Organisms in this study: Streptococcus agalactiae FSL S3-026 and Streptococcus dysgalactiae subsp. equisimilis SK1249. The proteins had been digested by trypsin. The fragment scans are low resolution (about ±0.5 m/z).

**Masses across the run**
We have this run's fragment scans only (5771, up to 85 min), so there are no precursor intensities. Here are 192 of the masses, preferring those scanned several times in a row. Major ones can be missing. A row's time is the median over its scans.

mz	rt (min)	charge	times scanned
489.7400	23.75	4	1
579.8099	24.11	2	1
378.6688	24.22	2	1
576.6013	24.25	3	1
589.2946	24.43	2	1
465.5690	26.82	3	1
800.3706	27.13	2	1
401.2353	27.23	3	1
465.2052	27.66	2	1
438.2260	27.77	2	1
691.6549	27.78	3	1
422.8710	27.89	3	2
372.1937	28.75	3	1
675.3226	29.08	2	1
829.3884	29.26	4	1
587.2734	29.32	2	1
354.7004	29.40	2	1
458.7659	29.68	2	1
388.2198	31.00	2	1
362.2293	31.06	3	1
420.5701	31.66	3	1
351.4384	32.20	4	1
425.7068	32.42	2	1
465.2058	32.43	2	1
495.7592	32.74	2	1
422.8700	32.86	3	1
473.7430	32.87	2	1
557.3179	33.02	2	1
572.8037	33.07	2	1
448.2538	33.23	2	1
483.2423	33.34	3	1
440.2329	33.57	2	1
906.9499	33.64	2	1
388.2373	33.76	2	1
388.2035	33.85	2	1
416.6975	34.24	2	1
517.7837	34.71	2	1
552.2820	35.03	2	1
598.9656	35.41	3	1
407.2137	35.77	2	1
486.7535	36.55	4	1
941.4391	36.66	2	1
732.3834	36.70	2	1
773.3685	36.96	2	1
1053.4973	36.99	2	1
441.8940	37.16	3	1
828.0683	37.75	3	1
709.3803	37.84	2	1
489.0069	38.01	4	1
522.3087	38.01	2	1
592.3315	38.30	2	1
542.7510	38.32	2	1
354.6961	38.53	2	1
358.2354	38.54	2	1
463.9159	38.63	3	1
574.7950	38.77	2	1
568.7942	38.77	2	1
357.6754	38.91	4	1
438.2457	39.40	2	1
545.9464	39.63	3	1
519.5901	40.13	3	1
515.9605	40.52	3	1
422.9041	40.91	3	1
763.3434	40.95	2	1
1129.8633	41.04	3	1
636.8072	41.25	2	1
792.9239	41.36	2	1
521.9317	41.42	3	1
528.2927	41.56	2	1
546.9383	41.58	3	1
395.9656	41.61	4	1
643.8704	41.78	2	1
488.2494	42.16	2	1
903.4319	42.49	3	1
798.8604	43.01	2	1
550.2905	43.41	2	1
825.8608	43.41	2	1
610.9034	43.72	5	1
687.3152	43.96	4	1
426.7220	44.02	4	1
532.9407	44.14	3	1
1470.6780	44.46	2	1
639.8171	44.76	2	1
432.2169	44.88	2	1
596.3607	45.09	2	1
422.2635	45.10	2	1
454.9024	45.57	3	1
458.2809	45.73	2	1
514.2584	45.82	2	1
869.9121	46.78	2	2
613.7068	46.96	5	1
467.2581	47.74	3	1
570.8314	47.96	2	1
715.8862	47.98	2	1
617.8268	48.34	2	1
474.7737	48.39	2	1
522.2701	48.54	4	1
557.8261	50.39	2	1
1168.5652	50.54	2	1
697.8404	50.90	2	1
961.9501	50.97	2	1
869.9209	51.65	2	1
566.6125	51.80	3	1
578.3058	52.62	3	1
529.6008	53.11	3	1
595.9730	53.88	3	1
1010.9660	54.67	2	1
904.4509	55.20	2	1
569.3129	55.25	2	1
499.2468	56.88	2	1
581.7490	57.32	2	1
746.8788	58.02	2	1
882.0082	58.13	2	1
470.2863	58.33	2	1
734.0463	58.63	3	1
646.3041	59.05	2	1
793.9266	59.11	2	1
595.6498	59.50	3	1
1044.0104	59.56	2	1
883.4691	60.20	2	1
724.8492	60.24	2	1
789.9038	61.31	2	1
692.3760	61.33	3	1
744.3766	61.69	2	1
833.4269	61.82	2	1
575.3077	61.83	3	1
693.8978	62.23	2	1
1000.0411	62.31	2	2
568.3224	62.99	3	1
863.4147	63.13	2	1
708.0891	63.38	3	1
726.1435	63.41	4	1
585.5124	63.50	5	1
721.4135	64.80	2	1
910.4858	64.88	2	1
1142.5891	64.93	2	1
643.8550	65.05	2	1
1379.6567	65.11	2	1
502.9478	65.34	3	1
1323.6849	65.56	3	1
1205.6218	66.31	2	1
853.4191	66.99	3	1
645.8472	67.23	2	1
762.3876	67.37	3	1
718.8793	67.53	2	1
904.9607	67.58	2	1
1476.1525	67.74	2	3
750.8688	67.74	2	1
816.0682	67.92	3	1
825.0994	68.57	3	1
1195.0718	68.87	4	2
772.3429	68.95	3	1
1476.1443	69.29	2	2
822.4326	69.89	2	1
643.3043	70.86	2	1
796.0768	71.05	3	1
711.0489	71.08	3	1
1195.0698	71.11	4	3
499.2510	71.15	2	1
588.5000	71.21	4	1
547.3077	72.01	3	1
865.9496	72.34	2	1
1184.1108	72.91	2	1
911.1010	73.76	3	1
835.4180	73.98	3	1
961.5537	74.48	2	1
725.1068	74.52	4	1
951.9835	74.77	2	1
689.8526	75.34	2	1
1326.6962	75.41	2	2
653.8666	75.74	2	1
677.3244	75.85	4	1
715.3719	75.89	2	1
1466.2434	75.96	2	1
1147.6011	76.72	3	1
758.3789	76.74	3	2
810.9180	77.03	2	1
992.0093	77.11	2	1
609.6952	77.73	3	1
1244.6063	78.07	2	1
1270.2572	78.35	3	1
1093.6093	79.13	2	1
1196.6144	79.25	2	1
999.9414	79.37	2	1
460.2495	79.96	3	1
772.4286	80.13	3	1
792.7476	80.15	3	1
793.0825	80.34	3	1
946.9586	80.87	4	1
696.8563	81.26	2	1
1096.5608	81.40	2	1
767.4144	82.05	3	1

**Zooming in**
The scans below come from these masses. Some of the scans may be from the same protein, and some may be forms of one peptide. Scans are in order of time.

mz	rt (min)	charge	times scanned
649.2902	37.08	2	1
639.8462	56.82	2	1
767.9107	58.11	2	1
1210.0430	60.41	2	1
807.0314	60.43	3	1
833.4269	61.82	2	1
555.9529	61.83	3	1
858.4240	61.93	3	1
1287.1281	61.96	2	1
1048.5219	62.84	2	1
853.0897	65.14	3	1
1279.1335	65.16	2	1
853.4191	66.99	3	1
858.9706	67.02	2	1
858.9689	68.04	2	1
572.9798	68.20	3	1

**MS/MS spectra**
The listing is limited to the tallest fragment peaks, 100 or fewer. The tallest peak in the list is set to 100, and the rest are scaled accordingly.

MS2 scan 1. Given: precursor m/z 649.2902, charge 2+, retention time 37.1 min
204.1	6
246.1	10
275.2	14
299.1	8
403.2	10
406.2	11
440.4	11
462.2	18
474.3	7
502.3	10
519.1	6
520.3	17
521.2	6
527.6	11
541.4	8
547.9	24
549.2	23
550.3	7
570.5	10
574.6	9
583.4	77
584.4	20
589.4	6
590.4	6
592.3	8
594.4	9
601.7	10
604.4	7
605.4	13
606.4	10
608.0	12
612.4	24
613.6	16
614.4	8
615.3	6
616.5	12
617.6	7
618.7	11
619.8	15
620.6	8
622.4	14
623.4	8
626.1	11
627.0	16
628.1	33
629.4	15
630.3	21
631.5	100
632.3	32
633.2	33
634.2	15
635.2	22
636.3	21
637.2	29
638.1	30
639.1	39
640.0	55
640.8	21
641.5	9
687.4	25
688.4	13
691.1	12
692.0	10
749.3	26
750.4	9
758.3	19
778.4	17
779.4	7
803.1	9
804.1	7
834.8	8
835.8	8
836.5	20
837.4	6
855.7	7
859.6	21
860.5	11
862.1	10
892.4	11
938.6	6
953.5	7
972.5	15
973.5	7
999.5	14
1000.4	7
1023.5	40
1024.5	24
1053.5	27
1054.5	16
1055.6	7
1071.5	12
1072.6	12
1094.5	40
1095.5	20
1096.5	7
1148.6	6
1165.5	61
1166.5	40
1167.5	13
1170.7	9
Match: VAQYSTQNMAAN
Match confidence: 90%
Fragment annotation: 204.1 [y_2], 275.2 [y_3], 299.1 [b_3], 406.2 [y_4], 462.2 [b_4], 520.3 [y_5], 549.2 [b_5], 550.3 [b_5 M+1], 640.0 [prec-18(2+)], 749.3 [y_7], 750.4 [y_7 M+1], 778.4 [b_7], 779.4 [b_7 M+1], 892.4 [b_8], 999.5 [y_9], 1000.4 [y_9 M+1], 1023.5 [b_9], 1024.5 [b_9 M+1], 1094.5 [b_10], 1095.5 [b_10 M+1], 1148.6 [b_11-17], 1165.5 [b_11], 1166.5 [b_11 M+1]

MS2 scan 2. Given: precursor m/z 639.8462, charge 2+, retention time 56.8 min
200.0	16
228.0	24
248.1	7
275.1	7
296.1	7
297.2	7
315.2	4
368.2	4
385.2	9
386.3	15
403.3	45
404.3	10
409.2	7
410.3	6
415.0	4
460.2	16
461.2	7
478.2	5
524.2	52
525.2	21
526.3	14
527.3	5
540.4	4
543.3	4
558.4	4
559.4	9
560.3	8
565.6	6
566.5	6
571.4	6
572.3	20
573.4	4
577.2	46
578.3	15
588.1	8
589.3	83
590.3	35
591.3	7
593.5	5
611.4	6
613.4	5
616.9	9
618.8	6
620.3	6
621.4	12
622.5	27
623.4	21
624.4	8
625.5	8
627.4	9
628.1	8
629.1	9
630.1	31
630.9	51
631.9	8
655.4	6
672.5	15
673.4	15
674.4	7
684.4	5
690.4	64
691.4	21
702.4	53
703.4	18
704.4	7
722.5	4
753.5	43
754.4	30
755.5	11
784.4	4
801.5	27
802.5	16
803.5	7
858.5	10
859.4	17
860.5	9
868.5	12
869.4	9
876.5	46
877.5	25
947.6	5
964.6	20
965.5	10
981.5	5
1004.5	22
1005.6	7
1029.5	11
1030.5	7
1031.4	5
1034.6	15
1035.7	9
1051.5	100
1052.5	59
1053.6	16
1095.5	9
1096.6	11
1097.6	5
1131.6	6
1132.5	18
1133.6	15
Match: NISYVIWQQK
Match confidence: 99%
Fragment annotation: 228.0 [b_2], 275.1 [y_2], 297.2 [b_3-18], 315.2 [b_3], 385.2 [y_3-18], 403.3 [y_3], 404.3 [y_3 M+1], 460.2 [b_4-18], 478.2 [b_4], 572.3 [y_4-17], 573.4 [y_4-17 M+1], 577.2 [b_5], 578.3 [b_5 M+1], 589.3 [y_4], 590.3 [y_4 M+1], 630.9 [prec-18(2+)], 684.4 [y_5-18], 690.4 [b_6], 691.4 [b_6 M+1], 702.4 [y_5], 703.4 [y_5 M+1], 784.4 [y_6-17], 801.5 [y_6], 802.5 [y_6 M+1], 858.5 [b_7-18], 859.4 [b_7-17], 860.5 [b_7-17 M+1], 876.5 [b_7], 877.5 [b_7 M+1], 947.6 [y_7-17], 964.6 [y_7], 965.5 [y_7 M+1], 1004.5 [b_8], 1005.6 [b_8 M+1], 1034.6 [y_8-17], 1035.7 [y_8-17 M+1], 1051.5 [y_8], 1052.5 [y_8 M+1], 1132.5 [b_9], 1133.6 [b_9 M+1]

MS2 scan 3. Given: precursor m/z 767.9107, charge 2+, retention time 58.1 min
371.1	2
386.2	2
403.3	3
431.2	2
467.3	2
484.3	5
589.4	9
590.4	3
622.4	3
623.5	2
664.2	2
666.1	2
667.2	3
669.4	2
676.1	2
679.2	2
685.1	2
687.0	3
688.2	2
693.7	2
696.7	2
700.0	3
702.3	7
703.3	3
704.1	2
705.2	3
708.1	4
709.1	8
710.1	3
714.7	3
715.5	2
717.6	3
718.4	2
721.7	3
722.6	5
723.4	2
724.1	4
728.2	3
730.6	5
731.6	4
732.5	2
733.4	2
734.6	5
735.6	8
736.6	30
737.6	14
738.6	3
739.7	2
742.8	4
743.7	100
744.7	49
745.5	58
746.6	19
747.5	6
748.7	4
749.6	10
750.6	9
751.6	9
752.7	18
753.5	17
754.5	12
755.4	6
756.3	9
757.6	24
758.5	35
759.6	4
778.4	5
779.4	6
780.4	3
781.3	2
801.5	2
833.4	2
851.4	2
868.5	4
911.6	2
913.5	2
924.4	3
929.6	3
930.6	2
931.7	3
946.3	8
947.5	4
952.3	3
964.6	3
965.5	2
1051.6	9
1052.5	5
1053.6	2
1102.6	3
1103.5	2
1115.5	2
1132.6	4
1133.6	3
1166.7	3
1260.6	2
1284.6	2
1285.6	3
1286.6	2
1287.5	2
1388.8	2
Against scan 2, the neutral mass is about 256.13 Da heavier. Shared peaks include scan 2's y_3, y_4, y_7 and y_8. Shifted by that mass: scan 2's b_2 to 484.3 (b_5 here), b_5 to 833.4 (b_8 here), b_7 to 1132.6 (b_10 here), b_9 to 1388.8 (b_12 here).
Match: AANNISYVIWQQK
Match confidence: 90%
Fragment annotation: 371.1 [b_4], 403.3 [y_3], 467.3 [b_5-17], 484.3 [b_5], 589.4 [y_4], 590.4 [y_4 M+1], 758.5 [prec-18(2+)], 833.4 [b_8], 964.6 [y_7], 965.5 [y_7 M+1], 1051.6 [y_8], 1052.5 [y_8 M+1], 1132.6 [b_10], 1133.6 [b_10 M+1], 1388.8 [b_12]

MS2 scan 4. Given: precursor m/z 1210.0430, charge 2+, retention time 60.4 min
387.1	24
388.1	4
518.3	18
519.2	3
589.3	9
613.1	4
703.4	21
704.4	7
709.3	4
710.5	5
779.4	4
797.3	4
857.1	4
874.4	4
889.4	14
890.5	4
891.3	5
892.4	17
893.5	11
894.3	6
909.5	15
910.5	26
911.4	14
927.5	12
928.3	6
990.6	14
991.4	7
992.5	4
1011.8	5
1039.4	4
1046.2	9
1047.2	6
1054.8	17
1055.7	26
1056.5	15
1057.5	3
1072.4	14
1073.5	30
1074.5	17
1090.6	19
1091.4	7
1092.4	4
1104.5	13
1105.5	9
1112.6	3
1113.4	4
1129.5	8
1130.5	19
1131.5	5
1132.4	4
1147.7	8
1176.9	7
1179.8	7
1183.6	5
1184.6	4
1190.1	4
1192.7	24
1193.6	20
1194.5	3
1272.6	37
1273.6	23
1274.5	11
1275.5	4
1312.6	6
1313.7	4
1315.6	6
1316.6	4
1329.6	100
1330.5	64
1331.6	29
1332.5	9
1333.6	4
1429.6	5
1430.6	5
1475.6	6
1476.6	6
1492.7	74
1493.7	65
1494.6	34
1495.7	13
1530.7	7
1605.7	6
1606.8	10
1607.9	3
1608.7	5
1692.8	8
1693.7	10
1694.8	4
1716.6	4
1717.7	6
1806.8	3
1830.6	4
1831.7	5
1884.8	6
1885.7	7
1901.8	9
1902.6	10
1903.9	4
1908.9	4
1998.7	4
Match: FYSNTNSIYGPANTWNAMPDR
Match confidence: 99%
Fragment annotation: 387.1 [y_3], 388.1 [y_3 M+1], 518.3 [y_4], 519.2 [y_4 M+1], 589.3 [y_5], 703.4 [y_6], 704.4 [y_6 M+1], 709.3 [b_6-18], 797.3 [b_7-17], 889.4 [y_7], 890.5 [y_7 M+1], 909.5 [b_8-18], 910.5 [b_8-17], 911.4 [b_8-17 M+1], 927.5 [b_8], 990.6 [y_8], 991.4 [y_8 M+1], 1046.2 [y_19-18(2+)], 1072.4 [b_9-18], 1073.5 [b_9-17], 1074.5 [b_9-17 M+1], 1090.6 [b_9], 1091.4 [b_9 M+1], 1104.5 [y_9], 1105.5 [y_9 M+1], 1129.5 [b_10-18], 1130.5 [b_10-17], 1131.5 [b_10-17 M+1], 1147.7 [b_10], 1272.6 [y_11], 1273.6 [y_11 M+1], 1312.6 [y_12-17], 1313.7 [y_12-17 M+1], 1315.6 [b_12], 1316.6 [b_12 M+1], 1329.6 [y_12], 1330.5 [y_12 M+1], 1429.6 [b_13], 1430.6 [b_13 M+1], 1475.6 [y_13-17], 1492.7 [y_13], 1493.7 [y_13 M+1], 1530.7 [b_14], 1605.7 [y_14], 1692.8 [y_15], 1693.7 [y_15 M+1], 1806.8 [y_16], 1884.8 [b_17-17], 1885.7 [b_17-17 M+1], 1901.8 [b_17], 1902.6 [b_17 M+1]

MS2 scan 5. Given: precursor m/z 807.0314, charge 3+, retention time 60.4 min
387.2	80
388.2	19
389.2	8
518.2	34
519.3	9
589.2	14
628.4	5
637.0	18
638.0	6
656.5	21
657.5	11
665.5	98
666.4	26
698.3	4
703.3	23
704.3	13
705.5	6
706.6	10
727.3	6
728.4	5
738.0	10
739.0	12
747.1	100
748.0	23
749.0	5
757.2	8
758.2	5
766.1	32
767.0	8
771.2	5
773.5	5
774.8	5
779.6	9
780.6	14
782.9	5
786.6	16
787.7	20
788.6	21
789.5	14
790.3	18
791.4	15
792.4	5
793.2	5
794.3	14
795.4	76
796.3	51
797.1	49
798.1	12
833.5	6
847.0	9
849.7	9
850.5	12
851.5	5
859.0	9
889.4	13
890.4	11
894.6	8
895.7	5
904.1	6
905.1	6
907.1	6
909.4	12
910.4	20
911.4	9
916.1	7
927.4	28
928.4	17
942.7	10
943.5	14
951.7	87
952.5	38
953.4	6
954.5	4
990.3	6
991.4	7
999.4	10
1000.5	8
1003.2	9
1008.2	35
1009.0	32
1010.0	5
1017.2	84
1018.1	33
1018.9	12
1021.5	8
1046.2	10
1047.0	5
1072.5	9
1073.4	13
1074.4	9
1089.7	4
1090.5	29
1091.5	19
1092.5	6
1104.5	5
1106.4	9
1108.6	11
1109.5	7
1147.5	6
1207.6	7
The same neutral mass as scan 4, in a different charge state and at about the same time. Shared peaks include scan 4's b_9, b_10, y_3, y_4, y_5, y_6, y_7 and y_9.
Match: FYSNTNSIYGPANTWNAMPDR
Match confidence: 99%
Fragment annotation: 387.2 [y_3], 388.2 [y_3 M+1], 518.2 [y_4], 519.3 [y_4 M+1], 589.2 [y_5], 637.0 [y_11(2+)], 665.5 [y_12(2+)], 703.3 [y_6], 704.3 [y_6 M+1], 727.3 [b_6], 747.1 [y_13(2+)], 766.1 [b_14(2+)], 847.0 [y_15(2+)], 859.0 [b_15(2+)], 889.4 [y_7], 904.1 [y_16(2+)], 909.4 [b_8-18], 910.4 [b_8-17], 911.4 [b_8-17 M+1], 916.1 [b_16(2+)], 927.4 [b_8], 928.4 [b_8 M+1], 951.7 [b_17(2+)], 1008.2 [b_18-18(2+)], 1017.2 [b_18(2+)], 1072.5 [b_9-18], 1073.4 [b_9-17], 1074.4 [b_9-17 M+1], 1090.5 [b_9], 1091.5 [b_9 M+1], 1104.5 [y_9], 1147.5 [b_10]

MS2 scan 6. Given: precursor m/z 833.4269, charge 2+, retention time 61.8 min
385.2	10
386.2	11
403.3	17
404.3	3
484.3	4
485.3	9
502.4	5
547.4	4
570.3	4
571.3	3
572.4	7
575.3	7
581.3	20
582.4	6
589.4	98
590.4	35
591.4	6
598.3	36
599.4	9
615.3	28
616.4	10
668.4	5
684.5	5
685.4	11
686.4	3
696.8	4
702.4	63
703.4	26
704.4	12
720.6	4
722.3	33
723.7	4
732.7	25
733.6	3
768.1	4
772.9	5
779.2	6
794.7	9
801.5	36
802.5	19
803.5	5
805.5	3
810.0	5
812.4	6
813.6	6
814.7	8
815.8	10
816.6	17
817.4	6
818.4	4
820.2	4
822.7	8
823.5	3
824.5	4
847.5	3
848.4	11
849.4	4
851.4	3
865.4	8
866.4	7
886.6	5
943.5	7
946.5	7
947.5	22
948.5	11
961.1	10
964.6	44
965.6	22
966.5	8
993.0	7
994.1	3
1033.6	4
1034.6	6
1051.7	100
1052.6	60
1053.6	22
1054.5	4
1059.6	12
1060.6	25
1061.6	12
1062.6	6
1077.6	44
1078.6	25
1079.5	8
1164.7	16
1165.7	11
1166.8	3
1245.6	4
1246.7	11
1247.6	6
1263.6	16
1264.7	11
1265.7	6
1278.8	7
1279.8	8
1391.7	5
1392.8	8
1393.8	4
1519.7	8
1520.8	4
Against scan 3, this peptide measures about 131.03 Da heavier. Recurring here: that scan's y_3, y_4, y_7 and y_8. Shifted by that mass: scan 3's b_4 to 502.4 (b_5 here), b_5 to 615.3 (b_6 here), b_10 to 1263.6 (b_11 here), b_12 to 1519.7 (b_13 here).
Match: MAANNISYVIWQQK
Match confidence: 99%
Fragment annotation: 385.2 [y_3-18], 386.2 [y_3-17], 403.3 [y_3], 404.3 [y_3 M+1], 484.3 [b_5-18], 485.3 [b_5-17], 502.4 [b_5], 572.4 [y_4-17], 589.4 [y_4], 590.4 [y_4 M+1], 598.3 [b_6-17], 599.4 [b_6-17 M+1], 615.3 [b_6], 616.4 [b_6 M+1], 685.4 [y_5-17], 686.4 [y_5-17 M+1], 702.4 [y_5], 703.4 [y_5 M+1], 732.7 [y_12(2+)], 801.5 [y_6], 802.5 [y_6 M+1], 824.5 [prec-18(2+)], 847.5 [b_8-18], 848.4 [b_8-17], 849.4 [b_8-17 M+1], 865.4 [b_8], 947.5 [y_7-17 or b_9-17], 964.6 [y_7], 965.6 [y_7 M+1], 1033.6 [y_8-18], 1034.6 [y_8-17], 1051.7 [y_8], 1052.6 [y_8 M+1], 1059.6 [b_10-18], 1060.6 [b_10-17], 1061.6 [b_10-17 M+1], 1077.6 [b_10], 1078.6 [b_10 M+1], 1164.7 [y_9], 1165.7 [y_9 M+1], 1245.6 [b_11-18], 1246.7 [b_11-17], 1247.6 [b_11-17 M+1], 1263.6 [b_11], 1264.7 [b_11 M+1], 1278.8 [y_10], 1391.7 [b_12], 1392.8 [y_11], 1393.8 [y_11 M+1], 1519.7 [b_13], 1520.8 [b_13 M+1]

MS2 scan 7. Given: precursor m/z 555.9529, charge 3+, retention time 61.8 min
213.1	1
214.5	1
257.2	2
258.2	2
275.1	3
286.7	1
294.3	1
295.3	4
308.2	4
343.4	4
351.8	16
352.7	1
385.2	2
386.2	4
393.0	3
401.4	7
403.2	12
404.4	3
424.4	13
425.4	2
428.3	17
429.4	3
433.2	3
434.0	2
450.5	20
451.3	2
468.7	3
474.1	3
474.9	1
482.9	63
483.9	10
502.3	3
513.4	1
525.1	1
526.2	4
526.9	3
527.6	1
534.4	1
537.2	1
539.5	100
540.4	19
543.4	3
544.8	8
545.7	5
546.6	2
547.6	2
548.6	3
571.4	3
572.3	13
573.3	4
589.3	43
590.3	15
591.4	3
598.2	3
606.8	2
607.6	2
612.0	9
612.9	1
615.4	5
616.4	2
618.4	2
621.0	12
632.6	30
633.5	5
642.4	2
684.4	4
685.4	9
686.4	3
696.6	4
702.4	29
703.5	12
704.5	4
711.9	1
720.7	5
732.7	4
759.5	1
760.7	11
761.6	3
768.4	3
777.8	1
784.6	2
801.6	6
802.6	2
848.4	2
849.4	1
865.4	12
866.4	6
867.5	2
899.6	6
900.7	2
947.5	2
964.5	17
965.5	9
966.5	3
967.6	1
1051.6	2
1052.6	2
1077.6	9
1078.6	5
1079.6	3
Same neutral mass as scan 6, in a different charge state and at about the same time. Recurring here: that scan's b_6, b_8, b_10, y_3, y_4, y_5, y_6 and y_8.
Match: MAANNISYVIWQQK
Match confidence: 99%
Fragment annotation: 275.1 [y_2], 351.8 [b_7(2+) or y_5(2+)], 386.2 [y_3-17], 403.2 [y_3], 404.4 [y_3 M+1], 424.4 [b_8-18(2+)], 433.2 [b_8(2+)], 482.9 [y_7(2+) or b_9(2+)], 502.3 [b_5], 539.5 [b_10(2+)], 571.4 [y_4-18], 572.3 [y_4-17], 573.3 [y_4-17 M+1], 589.3 [y_4], 590.3 [y_4 M+1], 615.4 [b_6], 616.4 [b_6 M+1], 632.6 [b_11(2+)], 685.4 [y_5-17], 686.4 [y_5-17 M+1], 702.4 [y_5], 703.5 [y_5 M+1], 760.7 [b_13(2+)], 801.6 [y_6], 802.6 [y_6 M+1], 865.4 [b_8], 866.4 [b_8 M+1], 964.5 [b_9 or y_7], 1051.6 [y_8], 1077.6 [b_10], 1078.6 [b_10 M+1]

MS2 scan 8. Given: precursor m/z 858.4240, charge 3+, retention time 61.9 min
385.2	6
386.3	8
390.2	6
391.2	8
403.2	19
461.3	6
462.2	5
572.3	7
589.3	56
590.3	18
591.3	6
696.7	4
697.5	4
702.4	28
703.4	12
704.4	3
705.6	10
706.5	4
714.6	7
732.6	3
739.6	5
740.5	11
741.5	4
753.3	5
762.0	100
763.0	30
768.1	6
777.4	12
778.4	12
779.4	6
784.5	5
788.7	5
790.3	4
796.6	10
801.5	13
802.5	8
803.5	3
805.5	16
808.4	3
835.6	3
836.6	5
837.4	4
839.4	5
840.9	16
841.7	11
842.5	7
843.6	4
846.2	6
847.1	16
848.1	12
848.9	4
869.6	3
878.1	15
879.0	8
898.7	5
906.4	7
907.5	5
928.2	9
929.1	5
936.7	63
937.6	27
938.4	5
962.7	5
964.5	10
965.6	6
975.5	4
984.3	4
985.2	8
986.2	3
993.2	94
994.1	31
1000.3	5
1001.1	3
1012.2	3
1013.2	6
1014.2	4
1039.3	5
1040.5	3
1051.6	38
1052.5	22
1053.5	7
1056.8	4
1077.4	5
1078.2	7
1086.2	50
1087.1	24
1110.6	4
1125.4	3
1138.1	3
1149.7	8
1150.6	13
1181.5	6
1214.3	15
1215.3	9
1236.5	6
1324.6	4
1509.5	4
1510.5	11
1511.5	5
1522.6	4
Compared with scan 6, this peptide measures about 907.41 Da heavier. Recurring here: scan 6's y_3, y_4, y_5, y_6, y_7 and y_8. Moved by the same mass: that scan's b_6 to 1522.6 (b_14 here).
Match: VAQYSTQNM(ox)AANNISYVIWQQK
Match confidence: 99%
Fragment annotation: 385.2 [y_3-18], 386.3 [y_3-17], 403.2 [y_3], 572.3 [y_4-17], 589.3 [y_4], 590.3 [y_4 M+1], 702.4 [y_5], 703.4 [y_5 M+1], 705.6 [b_13(2+)], 762.0 [b_14(2+)], 768.1 [y_13(2+)], 778.4 [b_7], 779.4 [b_7 M+1], 784.5 [y_6-17], 796.6 [b_15-18(2+)], 801.5 [y_6], 802.5 [y_6 M+1], 805.5 [b_15(2+)], 878.1 [b_16-18(2+)], 936.7 [b_17(2+)], 962.7 [y_16(2+)], 964.5 [y_7], 965.6 [y_7 M+1], 993.2 [b_18(2+)], 1051.6 [y_8], 1052.5 [y_8 M+1], 1086.2 [b_19(2+)], 1110.6 [b_10], 1138.1 [y_19(2+)], 1181.5 [b_11], 1214.3 [b_21(2+)], 1522.6 [b_14]

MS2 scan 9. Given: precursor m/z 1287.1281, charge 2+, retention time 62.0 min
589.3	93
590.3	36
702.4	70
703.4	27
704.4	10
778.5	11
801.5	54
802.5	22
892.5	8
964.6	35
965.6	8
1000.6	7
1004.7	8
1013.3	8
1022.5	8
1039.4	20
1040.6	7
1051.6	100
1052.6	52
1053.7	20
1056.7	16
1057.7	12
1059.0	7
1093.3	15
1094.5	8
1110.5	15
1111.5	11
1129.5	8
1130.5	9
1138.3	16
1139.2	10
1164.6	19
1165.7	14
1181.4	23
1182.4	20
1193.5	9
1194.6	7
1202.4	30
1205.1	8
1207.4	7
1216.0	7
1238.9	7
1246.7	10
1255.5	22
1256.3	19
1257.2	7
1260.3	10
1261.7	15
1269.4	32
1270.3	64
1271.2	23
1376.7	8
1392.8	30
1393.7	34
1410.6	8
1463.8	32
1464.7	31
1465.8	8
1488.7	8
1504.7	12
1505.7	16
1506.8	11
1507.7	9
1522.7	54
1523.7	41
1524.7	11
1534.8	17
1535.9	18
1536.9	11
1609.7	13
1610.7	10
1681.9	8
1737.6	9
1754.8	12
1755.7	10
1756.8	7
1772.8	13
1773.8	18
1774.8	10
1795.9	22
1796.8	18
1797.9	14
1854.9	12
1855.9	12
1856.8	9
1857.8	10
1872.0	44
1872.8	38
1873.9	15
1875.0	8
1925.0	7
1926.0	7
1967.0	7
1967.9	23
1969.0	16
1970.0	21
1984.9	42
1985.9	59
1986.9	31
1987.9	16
Same neutral mass as scan 8, in a different charge state and at about the same time. The peaks in common include that scan's b_11, b_14, y_4, y_5, y_6, y_7, y_8 and y_19(2+).
Match: VAQYSTQNM(ox)AANNISYVIWQQK
Match confidence: 99%
Fragment annotation: 589.3 [y_4], 590.3 [y_4 M+1], 702.4 [y_5], 703.4 [y_5 M+1], 778.5 [b_7], 801.5 [y_6], 802.5 [y_6 M+1], 892.5 [b_8], 964.6 [y_7], 965.6 [y_7 M+1], 1013.3 [y_17(2+)], 1022.5 [b_9-17], 1039.4 [b_9], 1040.6 [b_9 M+1], 1051.6 [y_8], 1052.6 [y_8 M+1], 1056.7 [y_18(2+)], 1110.5 [b_10], 1111.5 [b_10 M+1], 1138.3 [y_19(2+)], 1164.6 [y_9], 1165.7 [y_9 M+1], 1181.4 [b_11], 1182.4 [b_11 M+1], 1261.7 [y_10-17], 1392.8 [y_11], 1463.8 [y_12], 1464.7 [y_12 M+1], 1504.7 [b_14-18], 1505.7 [b_14-17], 1506.8 [b_14-17 M+1], 1522.7 [b_14], 1523.7 [b_14 M+1], 1534.8 [y_13], 1535.9 [y_13 M+1], 1609.7 [b_15], 1610.7 [b_15 M+1], 1681.9 [y_14], 1754.8 [b_16-18], 1772.8 [b_16], 1795.9 [y_15], 1796.8 [y_15 M+1], 1854.9 [b_17-17], 1855.9 [b_17-17 M+1], 1872.0 [b_17], 1872.8 [b_17 M+1], 1967.0 [b_18-18], 1967.9 [b_18-17], 1969.0 [b_18-17 M+1], 1984.9 [b_18], 1985.9 [b_18 M+1]

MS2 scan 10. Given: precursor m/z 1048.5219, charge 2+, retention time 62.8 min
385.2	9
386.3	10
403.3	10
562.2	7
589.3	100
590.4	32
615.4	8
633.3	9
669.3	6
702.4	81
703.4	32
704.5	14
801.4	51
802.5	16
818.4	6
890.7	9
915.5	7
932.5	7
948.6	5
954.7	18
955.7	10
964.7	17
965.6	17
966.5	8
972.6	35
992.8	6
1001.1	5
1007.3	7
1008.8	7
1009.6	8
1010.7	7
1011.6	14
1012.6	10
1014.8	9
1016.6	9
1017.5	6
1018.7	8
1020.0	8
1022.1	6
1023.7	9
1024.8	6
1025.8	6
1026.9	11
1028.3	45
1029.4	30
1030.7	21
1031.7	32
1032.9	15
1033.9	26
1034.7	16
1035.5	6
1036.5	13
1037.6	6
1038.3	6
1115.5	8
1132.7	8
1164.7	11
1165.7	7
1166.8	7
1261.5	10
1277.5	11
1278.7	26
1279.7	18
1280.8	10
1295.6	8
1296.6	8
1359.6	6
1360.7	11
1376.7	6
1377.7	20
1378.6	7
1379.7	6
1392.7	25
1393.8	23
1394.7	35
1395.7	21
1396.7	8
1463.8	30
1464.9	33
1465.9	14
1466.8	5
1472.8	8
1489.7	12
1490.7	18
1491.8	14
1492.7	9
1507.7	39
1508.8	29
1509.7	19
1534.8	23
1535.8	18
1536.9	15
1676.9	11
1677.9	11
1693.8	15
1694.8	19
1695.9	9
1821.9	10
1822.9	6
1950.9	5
Compared with scan 6, the neutral mass is about 430.19 Da heavier. The peaks in common include that scan's y_3, y_4, y_5, y_6, y_7, y_9, y_10 and y_11. Shifted by that mass: that scan's b_5 to 932.5 (b_9 here), b_8 to 1295.6 (b_12 here), b_10 to 1507.7 (b_14 here), b_11 to 1693.8 (b_15 here), b_12 to 1821.9 (b_16 here).
Match: STQNMAANNISYVIWQQK
Match confidence: 99%
Fragment annotation: 385.2 [y_3-18], 386.3 [y_3-17], 403.3 [y_3], 562.2 [b_5], 589.3 [y_4], 590.4 [y_4 M+1], 615.4 [b_6-18], 633.3 [b_6], 702.4 [y_5], 703.4 [y_5 M+1], 801.4 [y_6], 802.5 [y_6 M+1], 818.4 [b_8], 890.7 [y_15(2+)], 915.5 [b_9-17], 932.5 [b_9], 954.7 [y_16(2+)], 964.7 [y_7], 1034.7 [y_8-17], 1035.5 [y_8-17 M+1], 1115.5 [b_11-17], 1132.7 [b_11], 1164.7 [y_9], 1165.7 [y_9 M+1], 1277.5 [b_12-18], 1278.7 [y_10], 1279.7 [y_10 M+1], 1295.6 [b_12], 1296.6 [b_12 M+1], 1376.7 [b_13-18], 1377.7 [b_13-17], 1378.6 [b_13-17 M+1], 1392.7 [y_11], 1393.8 [y_11 M+1], 1394.7 [b_13], 1395.7 [b_13 M+1], 1463.8 [y_12], 1464.9 [y_12 M+1], 1489.7 [b_14-18], 1490.7 [b_14-17], 1491.8 [b_14-17 M+1], 1507.7 [b_14], 1508.8 [b_14 M+1], 1534.8 [y_13], 1535.8 [y_13 M+1], 1693.8 [b_15], 1694.8 [b_15 M+1], 1821.9 [b_16], 1822.9 [b_16 M+1]

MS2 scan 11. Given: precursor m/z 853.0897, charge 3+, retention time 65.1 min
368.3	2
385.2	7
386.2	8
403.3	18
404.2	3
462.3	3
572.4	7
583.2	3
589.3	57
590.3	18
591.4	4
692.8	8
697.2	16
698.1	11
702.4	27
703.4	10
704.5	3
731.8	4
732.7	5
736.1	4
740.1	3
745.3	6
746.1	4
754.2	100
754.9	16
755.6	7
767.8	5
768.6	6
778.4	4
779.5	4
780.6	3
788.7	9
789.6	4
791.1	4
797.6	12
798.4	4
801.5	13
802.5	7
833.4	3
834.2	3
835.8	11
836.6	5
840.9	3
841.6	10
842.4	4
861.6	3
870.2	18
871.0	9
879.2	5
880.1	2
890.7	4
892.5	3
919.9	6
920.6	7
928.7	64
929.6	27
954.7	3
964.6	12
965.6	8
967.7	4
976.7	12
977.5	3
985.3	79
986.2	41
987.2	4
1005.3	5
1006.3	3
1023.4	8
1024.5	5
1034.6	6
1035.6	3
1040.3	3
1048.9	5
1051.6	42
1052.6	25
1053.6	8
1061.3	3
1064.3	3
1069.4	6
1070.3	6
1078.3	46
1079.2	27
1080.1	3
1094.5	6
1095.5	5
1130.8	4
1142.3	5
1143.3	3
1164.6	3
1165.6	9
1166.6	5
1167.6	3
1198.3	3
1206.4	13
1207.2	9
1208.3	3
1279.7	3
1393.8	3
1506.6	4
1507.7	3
Relative to scan 9, this peptide measures about 15.99 Da lighter. The peaks in common include scan 9's b_7, b_8, y_4, y_5, y_6, y_7, y_8 and y_9. Shifted by that mass: scan 9's b_9 to 1023.4, b_10 to 1094.5, b_11 to 1165.6, b_14 to 1506.6.
Match: VAQYSTQNMAANNISYVIWQQK
Match confidence: 99%
Fragment annotation: 385.2 [y_3-18], 386.2 [y_3-17], 403.3 [y_3], 404.2 [y_3 M+1], 462.3 [b_4], 589.3 [y_4], 590.3 [y_4 M+1], 697.2 [b_13(2+) or y_11(2+)], 702.4 [y_5], 703.4 [y_5 M+1], 754.2 [b_14(2+)], 778.4 [b_7], 788.7 [b_15-18(2+)], 797.6 [b_15(2+)], 801.5 [y_6], 802.5 [y_6 M+1], 870.2 [b_16-18(2+)], 892.5 [b_8], 928.7 [b_17(2+)], 964.6 [y_7], 965.6 [y_7 M+1], 985.3 [b_18(2+)], 1023.4 [b_9], 1024.5 [b_9 M+1], 1034.6 [y_8-17], 1035.6 [y_8-17 M+1], 1051.6 [y_8], 1052.6 [y_8 M+1], 1078.3 [b_19(2+)], 1094.5 [b_10], 1095.5 [b_10 M+1], 1164.6 [y_9], 1165.6 [b_11], 1166.6 [b_11 M+1], 1206.4 [b_21(2+)], 1279.7 [b_12], 1393.8 [b_13], 1506.6 [b_14], 1507.7 [b_14 M+1]

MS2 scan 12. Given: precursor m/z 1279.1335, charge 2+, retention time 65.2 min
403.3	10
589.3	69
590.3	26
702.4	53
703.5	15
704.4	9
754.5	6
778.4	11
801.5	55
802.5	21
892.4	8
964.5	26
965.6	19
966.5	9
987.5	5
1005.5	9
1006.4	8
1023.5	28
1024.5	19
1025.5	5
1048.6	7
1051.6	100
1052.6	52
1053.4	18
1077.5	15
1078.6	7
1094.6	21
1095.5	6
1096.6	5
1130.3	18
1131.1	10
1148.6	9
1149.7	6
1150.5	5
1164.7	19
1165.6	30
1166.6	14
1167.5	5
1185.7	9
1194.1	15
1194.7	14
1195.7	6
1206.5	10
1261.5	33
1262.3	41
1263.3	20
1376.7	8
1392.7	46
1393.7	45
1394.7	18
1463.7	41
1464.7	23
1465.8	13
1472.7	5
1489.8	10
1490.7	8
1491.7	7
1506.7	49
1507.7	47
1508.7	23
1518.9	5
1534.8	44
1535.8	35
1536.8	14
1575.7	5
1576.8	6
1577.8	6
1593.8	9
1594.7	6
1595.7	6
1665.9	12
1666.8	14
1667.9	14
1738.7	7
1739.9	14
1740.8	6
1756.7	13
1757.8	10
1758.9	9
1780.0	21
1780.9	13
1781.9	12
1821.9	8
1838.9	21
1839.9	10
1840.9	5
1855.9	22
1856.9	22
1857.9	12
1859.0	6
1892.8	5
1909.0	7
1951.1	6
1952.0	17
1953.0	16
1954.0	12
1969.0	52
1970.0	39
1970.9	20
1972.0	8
The same neutral mass as scan 11, in a different charge state and at about the same time. Shared peaks include scan 11's b_14, y_3, y_4, y_5, y_6, y_7, y_8 and y_9.
Match: VAQYSTQNMAANNISYVIWQQK
Match confidence: 99%
Fragment annotation: 403.3 [y_3], 589.3 [y_4], 590.3 [y_4 M+1], 702.4 [y_5], 703.5 [y_5 M+1], 778.4 [b_7], 801.5 [y_6], 802.5 [y_6 M+1], 892.4 [b_8], 964.5 [y_7], 965.6 [y_7 M+1], 1023.5 [b_9], 1024.5 [b_9 M+1], 1048.6 [y_18(2+)], 1051.6 [y_8], 1052.6 [y_8 M+1], 1077.5 [b_10-17], 1078.6 [b_10-17 M+1], 1094.6 [b_10], 1095.5 [b_10 M+1], 1130.3 [y_19(2+)], 1164.7 [y_9], 1165.6 [b_11], 1166.6 [b_11 M+1], 1194.1 [y_20(2+)], 1376.7 [b_13-17], 1392.7 [y_11], 1393.7 [y_11 M+1], 1463.7 [y_12], 1464.7 [y_12 M+1], 1489.8 [b_14-17], 1490.7 [b_14-17 M+1], 1506.7 [b_14], 1507.7 [b_14 M+1], 1534.8 [y_13], 1535.8 [y_13 M+1], 1575.7 [b_15-18], 1576.8 [b_15-17], 1577.8 [b_15-17 M+1], 1593.8 [b_15], 1594.7 [b_15 M+1], 1665.9 [y_14], 1666.8 [y_14 M+1], 1738.7 [b_16-18], 1739.9 [b_16-17], 1740.8 [b_16-17 M+1], 1756.7 [b_16], 1757.8 [b_16 M+1], 1780.0 [y_15], 1780.9 [y_15 M+1], 1838.9 [b_17-17], 1839.9 [b_17-17 M+1], 1855.9 [b_17], 1856.9 [b_17 M+1], 1951.1 [b_18-18], 1952.0 [b_18-17], 1953.0 [b_18-17 M+1], 1969.0 [b_18], 1970.0 [b_18 M+1]

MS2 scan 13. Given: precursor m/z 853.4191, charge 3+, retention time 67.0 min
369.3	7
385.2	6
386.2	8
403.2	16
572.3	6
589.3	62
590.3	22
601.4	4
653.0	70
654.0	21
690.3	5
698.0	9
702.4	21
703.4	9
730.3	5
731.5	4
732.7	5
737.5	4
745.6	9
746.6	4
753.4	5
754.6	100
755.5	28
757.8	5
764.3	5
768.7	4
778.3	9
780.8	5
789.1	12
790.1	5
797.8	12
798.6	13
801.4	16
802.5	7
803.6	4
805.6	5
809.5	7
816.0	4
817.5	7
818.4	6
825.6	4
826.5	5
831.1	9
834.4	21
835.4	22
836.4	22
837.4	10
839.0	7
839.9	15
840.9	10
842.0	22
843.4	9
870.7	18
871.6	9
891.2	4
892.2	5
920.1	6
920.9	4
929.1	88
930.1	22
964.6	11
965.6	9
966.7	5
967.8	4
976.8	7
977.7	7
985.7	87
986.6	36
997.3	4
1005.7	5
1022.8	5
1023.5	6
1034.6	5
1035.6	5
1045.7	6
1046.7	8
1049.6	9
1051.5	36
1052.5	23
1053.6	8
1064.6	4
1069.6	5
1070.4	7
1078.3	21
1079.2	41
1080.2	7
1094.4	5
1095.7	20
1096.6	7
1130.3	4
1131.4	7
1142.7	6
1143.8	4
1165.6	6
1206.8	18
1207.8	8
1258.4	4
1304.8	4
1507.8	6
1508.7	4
Relative to scan 12, this peptide measures about 0.98 Da heavier. Shared peaks include that scan's b_10, b_11, y_3, y_4, y_5, y_6, y_7 and y_8.
Match: VAQYSTQNMAAN(deam)NISYVIWQQK
Match confidence: 55%
Also possible: VAQYSTQNMAANN(deam)ISYVIWQQK 30%
Fragment annotation (best match): 385.2 [y_3-18], 386.2 [y_3-17], 403.2 [y_3], 589.3 [y_4], 590.3 [y_4 M+1], 698.0 [b_13(2+)], 702.4 [y_5], 703.4 [y_5 M+1], 745.6 [b_14-18(2+)], 754.6 [b_14(2+)], 778.3 [b_7], 789.1 [b_15-18(2+)], 797.8 [b_15(2+)], 801.4 [y_6], 802.5 [y_6 M+1], 929.1 [b_17(2+)], 964.6 [y_7], 985.7 [b_18(2+)], 1023.5 [b_9], 1051.5 [y_8], 1052.5 [y_8 M+1], 1078.3 [b_19(2+)], 1094.4 [b_10], 1165.6 [b_11], 1206.8 [b_21(2+)]

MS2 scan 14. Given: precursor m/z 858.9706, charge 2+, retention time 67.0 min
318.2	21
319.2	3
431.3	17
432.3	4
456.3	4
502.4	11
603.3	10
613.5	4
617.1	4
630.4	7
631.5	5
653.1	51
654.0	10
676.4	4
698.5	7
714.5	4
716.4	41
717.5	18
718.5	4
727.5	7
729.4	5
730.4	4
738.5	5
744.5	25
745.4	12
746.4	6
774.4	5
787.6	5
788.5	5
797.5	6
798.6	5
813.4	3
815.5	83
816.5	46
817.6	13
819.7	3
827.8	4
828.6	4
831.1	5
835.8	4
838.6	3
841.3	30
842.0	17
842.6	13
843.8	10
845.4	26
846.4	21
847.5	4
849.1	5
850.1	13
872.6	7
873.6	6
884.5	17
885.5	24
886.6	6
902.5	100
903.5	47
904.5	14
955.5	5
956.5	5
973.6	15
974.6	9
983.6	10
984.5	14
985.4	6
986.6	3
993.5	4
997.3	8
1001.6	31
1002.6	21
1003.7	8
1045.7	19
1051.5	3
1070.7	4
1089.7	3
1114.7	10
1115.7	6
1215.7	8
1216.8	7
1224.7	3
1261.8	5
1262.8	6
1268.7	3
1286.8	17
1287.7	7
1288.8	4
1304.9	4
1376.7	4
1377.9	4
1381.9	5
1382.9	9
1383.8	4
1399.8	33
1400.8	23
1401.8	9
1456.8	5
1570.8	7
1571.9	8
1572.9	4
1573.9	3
Match: GLAVDFIVGTNQALGNK
Match confidence: 99%
Fragment annotation: 318.2 [y_3], 431.3 [y_4], 432.3 [y_4 M+1], 456.3 [b_5], 502.4 [y_5], 603.3 [b_6], 613.5 [y_6-17], 630.4 [y_6], 698.5 [b_7-18], 716.4 [b_7], 717.5 [b_7 M+1], 727.5 [y_7-17], 738.5 [y_14(2+)], 744.5 [y_7], 745.4 [y_7 M+1], 787.6 [a_8], 797.5 [b_8-18], 815.5 [b_8], 816.5 [b_8 M+1], 845.4 [y_8], 850.1 [prec-18(2+)], 872.6 [b_9], 884.5 [y_9-18], 885.5 [y_9-17], 886.6 [y_9-17 M+1], 902.5 [y_9], 903.5 [y_9 M+1], 955.5 [b_10-18], 973.6 [b_10], 974.6 [b_10 M+1], 983.6 [y_10-18], 984.5 [y_10-17], 985.4 [y_10-17 M+1], 1001.6 [y_10], 1002.6 [y_10 M+1], 1114.7 [y_11], 1115.7 [y_11 M+1], 1215.7 [b_12], 1216.8 [b_12 M+1], 1261.8 [y_12], 1268.7 [b_13-18], 1286.8 [b_13], 1287.7 [b_13 M+1], 1376.7 [y_13], 1377.9 [y_13 M+1], 1381.9 [b_14-18], 1382.9 [b_14-17], 1383.8 [b_14-17 M+1], 1399.8 [b_14], 1400.8 [b_14 M+1], 1456.8 [b_15], 1570.8 [b_16], 1571.9 [b_16 M+1]

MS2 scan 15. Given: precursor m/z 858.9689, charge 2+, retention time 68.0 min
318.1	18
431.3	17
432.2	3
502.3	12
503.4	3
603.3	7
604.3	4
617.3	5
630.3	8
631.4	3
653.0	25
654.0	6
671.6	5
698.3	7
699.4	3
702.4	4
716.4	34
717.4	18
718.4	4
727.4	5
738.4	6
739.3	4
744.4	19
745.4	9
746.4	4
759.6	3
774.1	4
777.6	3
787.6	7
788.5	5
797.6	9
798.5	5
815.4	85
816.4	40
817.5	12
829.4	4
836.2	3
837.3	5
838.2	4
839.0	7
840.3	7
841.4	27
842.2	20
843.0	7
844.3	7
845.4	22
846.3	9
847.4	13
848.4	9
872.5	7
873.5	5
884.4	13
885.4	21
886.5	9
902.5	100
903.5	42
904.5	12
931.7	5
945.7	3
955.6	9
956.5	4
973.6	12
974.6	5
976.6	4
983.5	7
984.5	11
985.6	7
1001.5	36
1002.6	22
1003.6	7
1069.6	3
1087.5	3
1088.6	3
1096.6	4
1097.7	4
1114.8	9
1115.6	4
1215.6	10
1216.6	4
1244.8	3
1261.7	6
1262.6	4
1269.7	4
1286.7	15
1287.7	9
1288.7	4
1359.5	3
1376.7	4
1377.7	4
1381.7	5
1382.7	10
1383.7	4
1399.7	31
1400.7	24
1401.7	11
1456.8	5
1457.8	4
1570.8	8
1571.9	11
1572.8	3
Same precursor as scan 14. Shared peaks include scan 14's y_6, y_7, y_8, y_9, y_10, y_12, y_13 and y_14(2+).
Match: GLAVDFIVGTNQALGNK
Match confidence: 99%
Fragment annotation: 318.1 [y_3], 431.3 [y_4], 432.2 [y_4 M+1], 502.3 [y_5], 503.4 [y_5 M+1], 603.3 [b_6], 630.3 [y_6], 698.3 [b_7-18], 716.4 [b_7], 717.4 [b_7 M+1], 727.4 [y_7-17], 738.4 [y_14(2+)], 744.4 [y_7], 745.4 [y_7 M+1], 774.1 [y_15(2+)], 797.6 [b_8-18], 798.5 [b_8-18 M+1], 815.4 [b_8], 816.4 [b_8 M+1], 845.4 [y_8], 846.3 [y_8 M+1], 872.5 [b_9], 884.4 [y_9-18], 885.4 [y_9-17], 886.5 [y_9-17 M+1], 902.5 [y_9], 903.5 [y_9 M+1], 955.6 [b_10-18], 956.5 [b_10-18 M+1], 973.6 [b_10], 974.6 [b_10 M+1], 983.5 [y_10-18], 984.5 [y_10-17], 985.6 [y_10-17 M+1], 1001.5 [y_10], 1002.6 [y_10 M+1], 1069.6 [b_11-18], 1087.5 [b_11], 1096.6 [y_11-18], 1215.6 [b_12], 1216.6 [b_12 M+1], 1261.7 [y_12], 1262.6 [y_12 M+1], 1269.7 [b_13-17], 1286.7 [b_13], 1287.7 [b_13 M+1], 1376.7 [y_13], 1377.7 [y_13 M+1], 1381.7 [b_14-18], 1382.7 [b_14-17], 1383.7 [b_14-17 M+1], 1399.7 [b_14], 1400.7 [b_14 M+1], 1456.8 [b_15], 1570.8 [b_16]

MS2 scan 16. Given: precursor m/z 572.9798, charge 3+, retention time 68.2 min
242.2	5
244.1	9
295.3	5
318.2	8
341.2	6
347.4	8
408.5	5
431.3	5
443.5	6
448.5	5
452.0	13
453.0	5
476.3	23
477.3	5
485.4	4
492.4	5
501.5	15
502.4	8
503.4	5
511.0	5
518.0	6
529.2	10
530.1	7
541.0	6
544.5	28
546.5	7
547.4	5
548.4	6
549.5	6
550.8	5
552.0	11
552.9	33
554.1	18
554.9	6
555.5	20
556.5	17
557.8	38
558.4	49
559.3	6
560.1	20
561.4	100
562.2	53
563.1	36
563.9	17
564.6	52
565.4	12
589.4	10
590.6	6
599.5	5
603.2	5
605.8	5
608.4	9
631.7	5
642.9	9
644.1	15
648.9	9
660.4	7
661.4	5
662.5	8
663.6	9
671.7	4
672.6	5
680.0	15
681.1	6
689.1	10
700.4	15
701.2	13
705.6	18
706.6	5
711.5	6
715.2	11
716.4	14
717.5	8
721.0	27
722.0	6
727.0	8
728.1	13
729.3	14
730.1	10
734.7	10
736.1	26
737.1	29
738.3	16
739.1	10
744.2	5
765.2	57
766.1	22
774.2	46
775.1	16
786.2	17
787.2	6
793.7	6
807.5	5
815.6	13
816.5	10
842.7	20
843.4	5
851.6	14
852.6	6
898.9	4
The same neutral mass as scan 15, in a different charge state and at about the same time. The peaks in common include scan 15's b_6, b_7, b_8, y_3, y_4 and y_15(2+).
Match: GLAVDFIVGTNQALGNK
Match confidence: 99%
Fragment annotation: 242.2 [b_3], 318.2 [y_3], 341.2 [b_4], 431.3 [y_4], 452.0 [y_9(2+)], 501.5 [y_10(2+)], 544.5 [b_11(2+)], 557.8 [y_11(2+)], 603.2 [b_6], 608.4 [b_12(2+)], 644.1 [b_13(2+)], 689.1 [y_13(2+)], 700.4 [b_14(2+)], 716.4 [b_7], 717.5 [b_7 M+1], 774.2 [y_15(2+)], 786.2 [b_16(2+)], 815.6 [b_8]

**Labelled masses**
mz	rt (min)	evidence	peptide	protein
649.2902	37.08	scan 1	VAQYSTQNMAAN	LysM domain-containing protein (Q8E7W4)
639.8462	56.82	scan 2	NISYVIWQQK	LysM domain-containing protein (Q8E7W4)
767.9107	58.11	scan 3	AANNISYVIWQQK	LysM domain-containing protein (Q8E7W4)
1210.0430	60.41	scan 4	FYSNTNSIYGPANTWNAMPDR	LysM domain-containing protein (Q8E7W4)
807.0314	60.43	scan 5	FYSNTNSIYGPANTWNAMPDR	LysM domain-containing protein (Q8E7W4)
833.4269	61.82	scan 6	MAANNISYVIWQQK	LysM domain-containing protein (Q8E7W4)
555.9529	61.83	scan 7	MAANNISYVIWQQK	LysM domain-containing protein (Q8E7W4)
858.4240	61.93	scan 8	VAQYSTQNM(ox)AANNISYVIWQQK	LysM domain-containing protein (Q8E7W4)
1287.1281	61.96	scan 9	VAQYSTQNM(ox)AANNISYVIWQQK	LysM domain-containing protein (Q8E7W4)
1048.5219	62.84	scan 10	STQNMAANNISYVIWQQK	LysM domain-containing protein (Q8E7W4)
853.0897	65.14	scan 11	VAQYSTQNMAANNISYVIWQQK	LysM domain-containing protein (Q8E7W4)
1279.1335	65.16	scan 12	VAQYSTQNMAANNISYVIWQQK	LysM domain-containing protein (Q8E7W4)
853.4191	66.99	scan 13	VAQYSTQNMAAN(deam)NISYVIWQQK (site uncertain)	LysM domain-containing protein (Q8E7W4)
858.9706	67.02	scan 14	GLAVDFIVGTNQALGNK	LysM domain-containing protein (Q8E7W4)
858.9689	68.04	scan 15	GLAVDFIVGTNQALGNK	LysM domain-containing protein (Q8E7W4)
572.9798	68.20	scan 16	GLAVDFIVGTNQALGNK	LysM domain-containing protein (Q8E7W4)

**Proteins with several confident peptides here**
- Scans 1, 2, 3, 4, 5, 6, 7, 8, 9, 10, 11, 12, 13, 14, 15 and 16: 8 peptides of LysM domain-containing protein (gbs0031, Q8E7W4). These scans cover residues 358-417 of its 434 residues.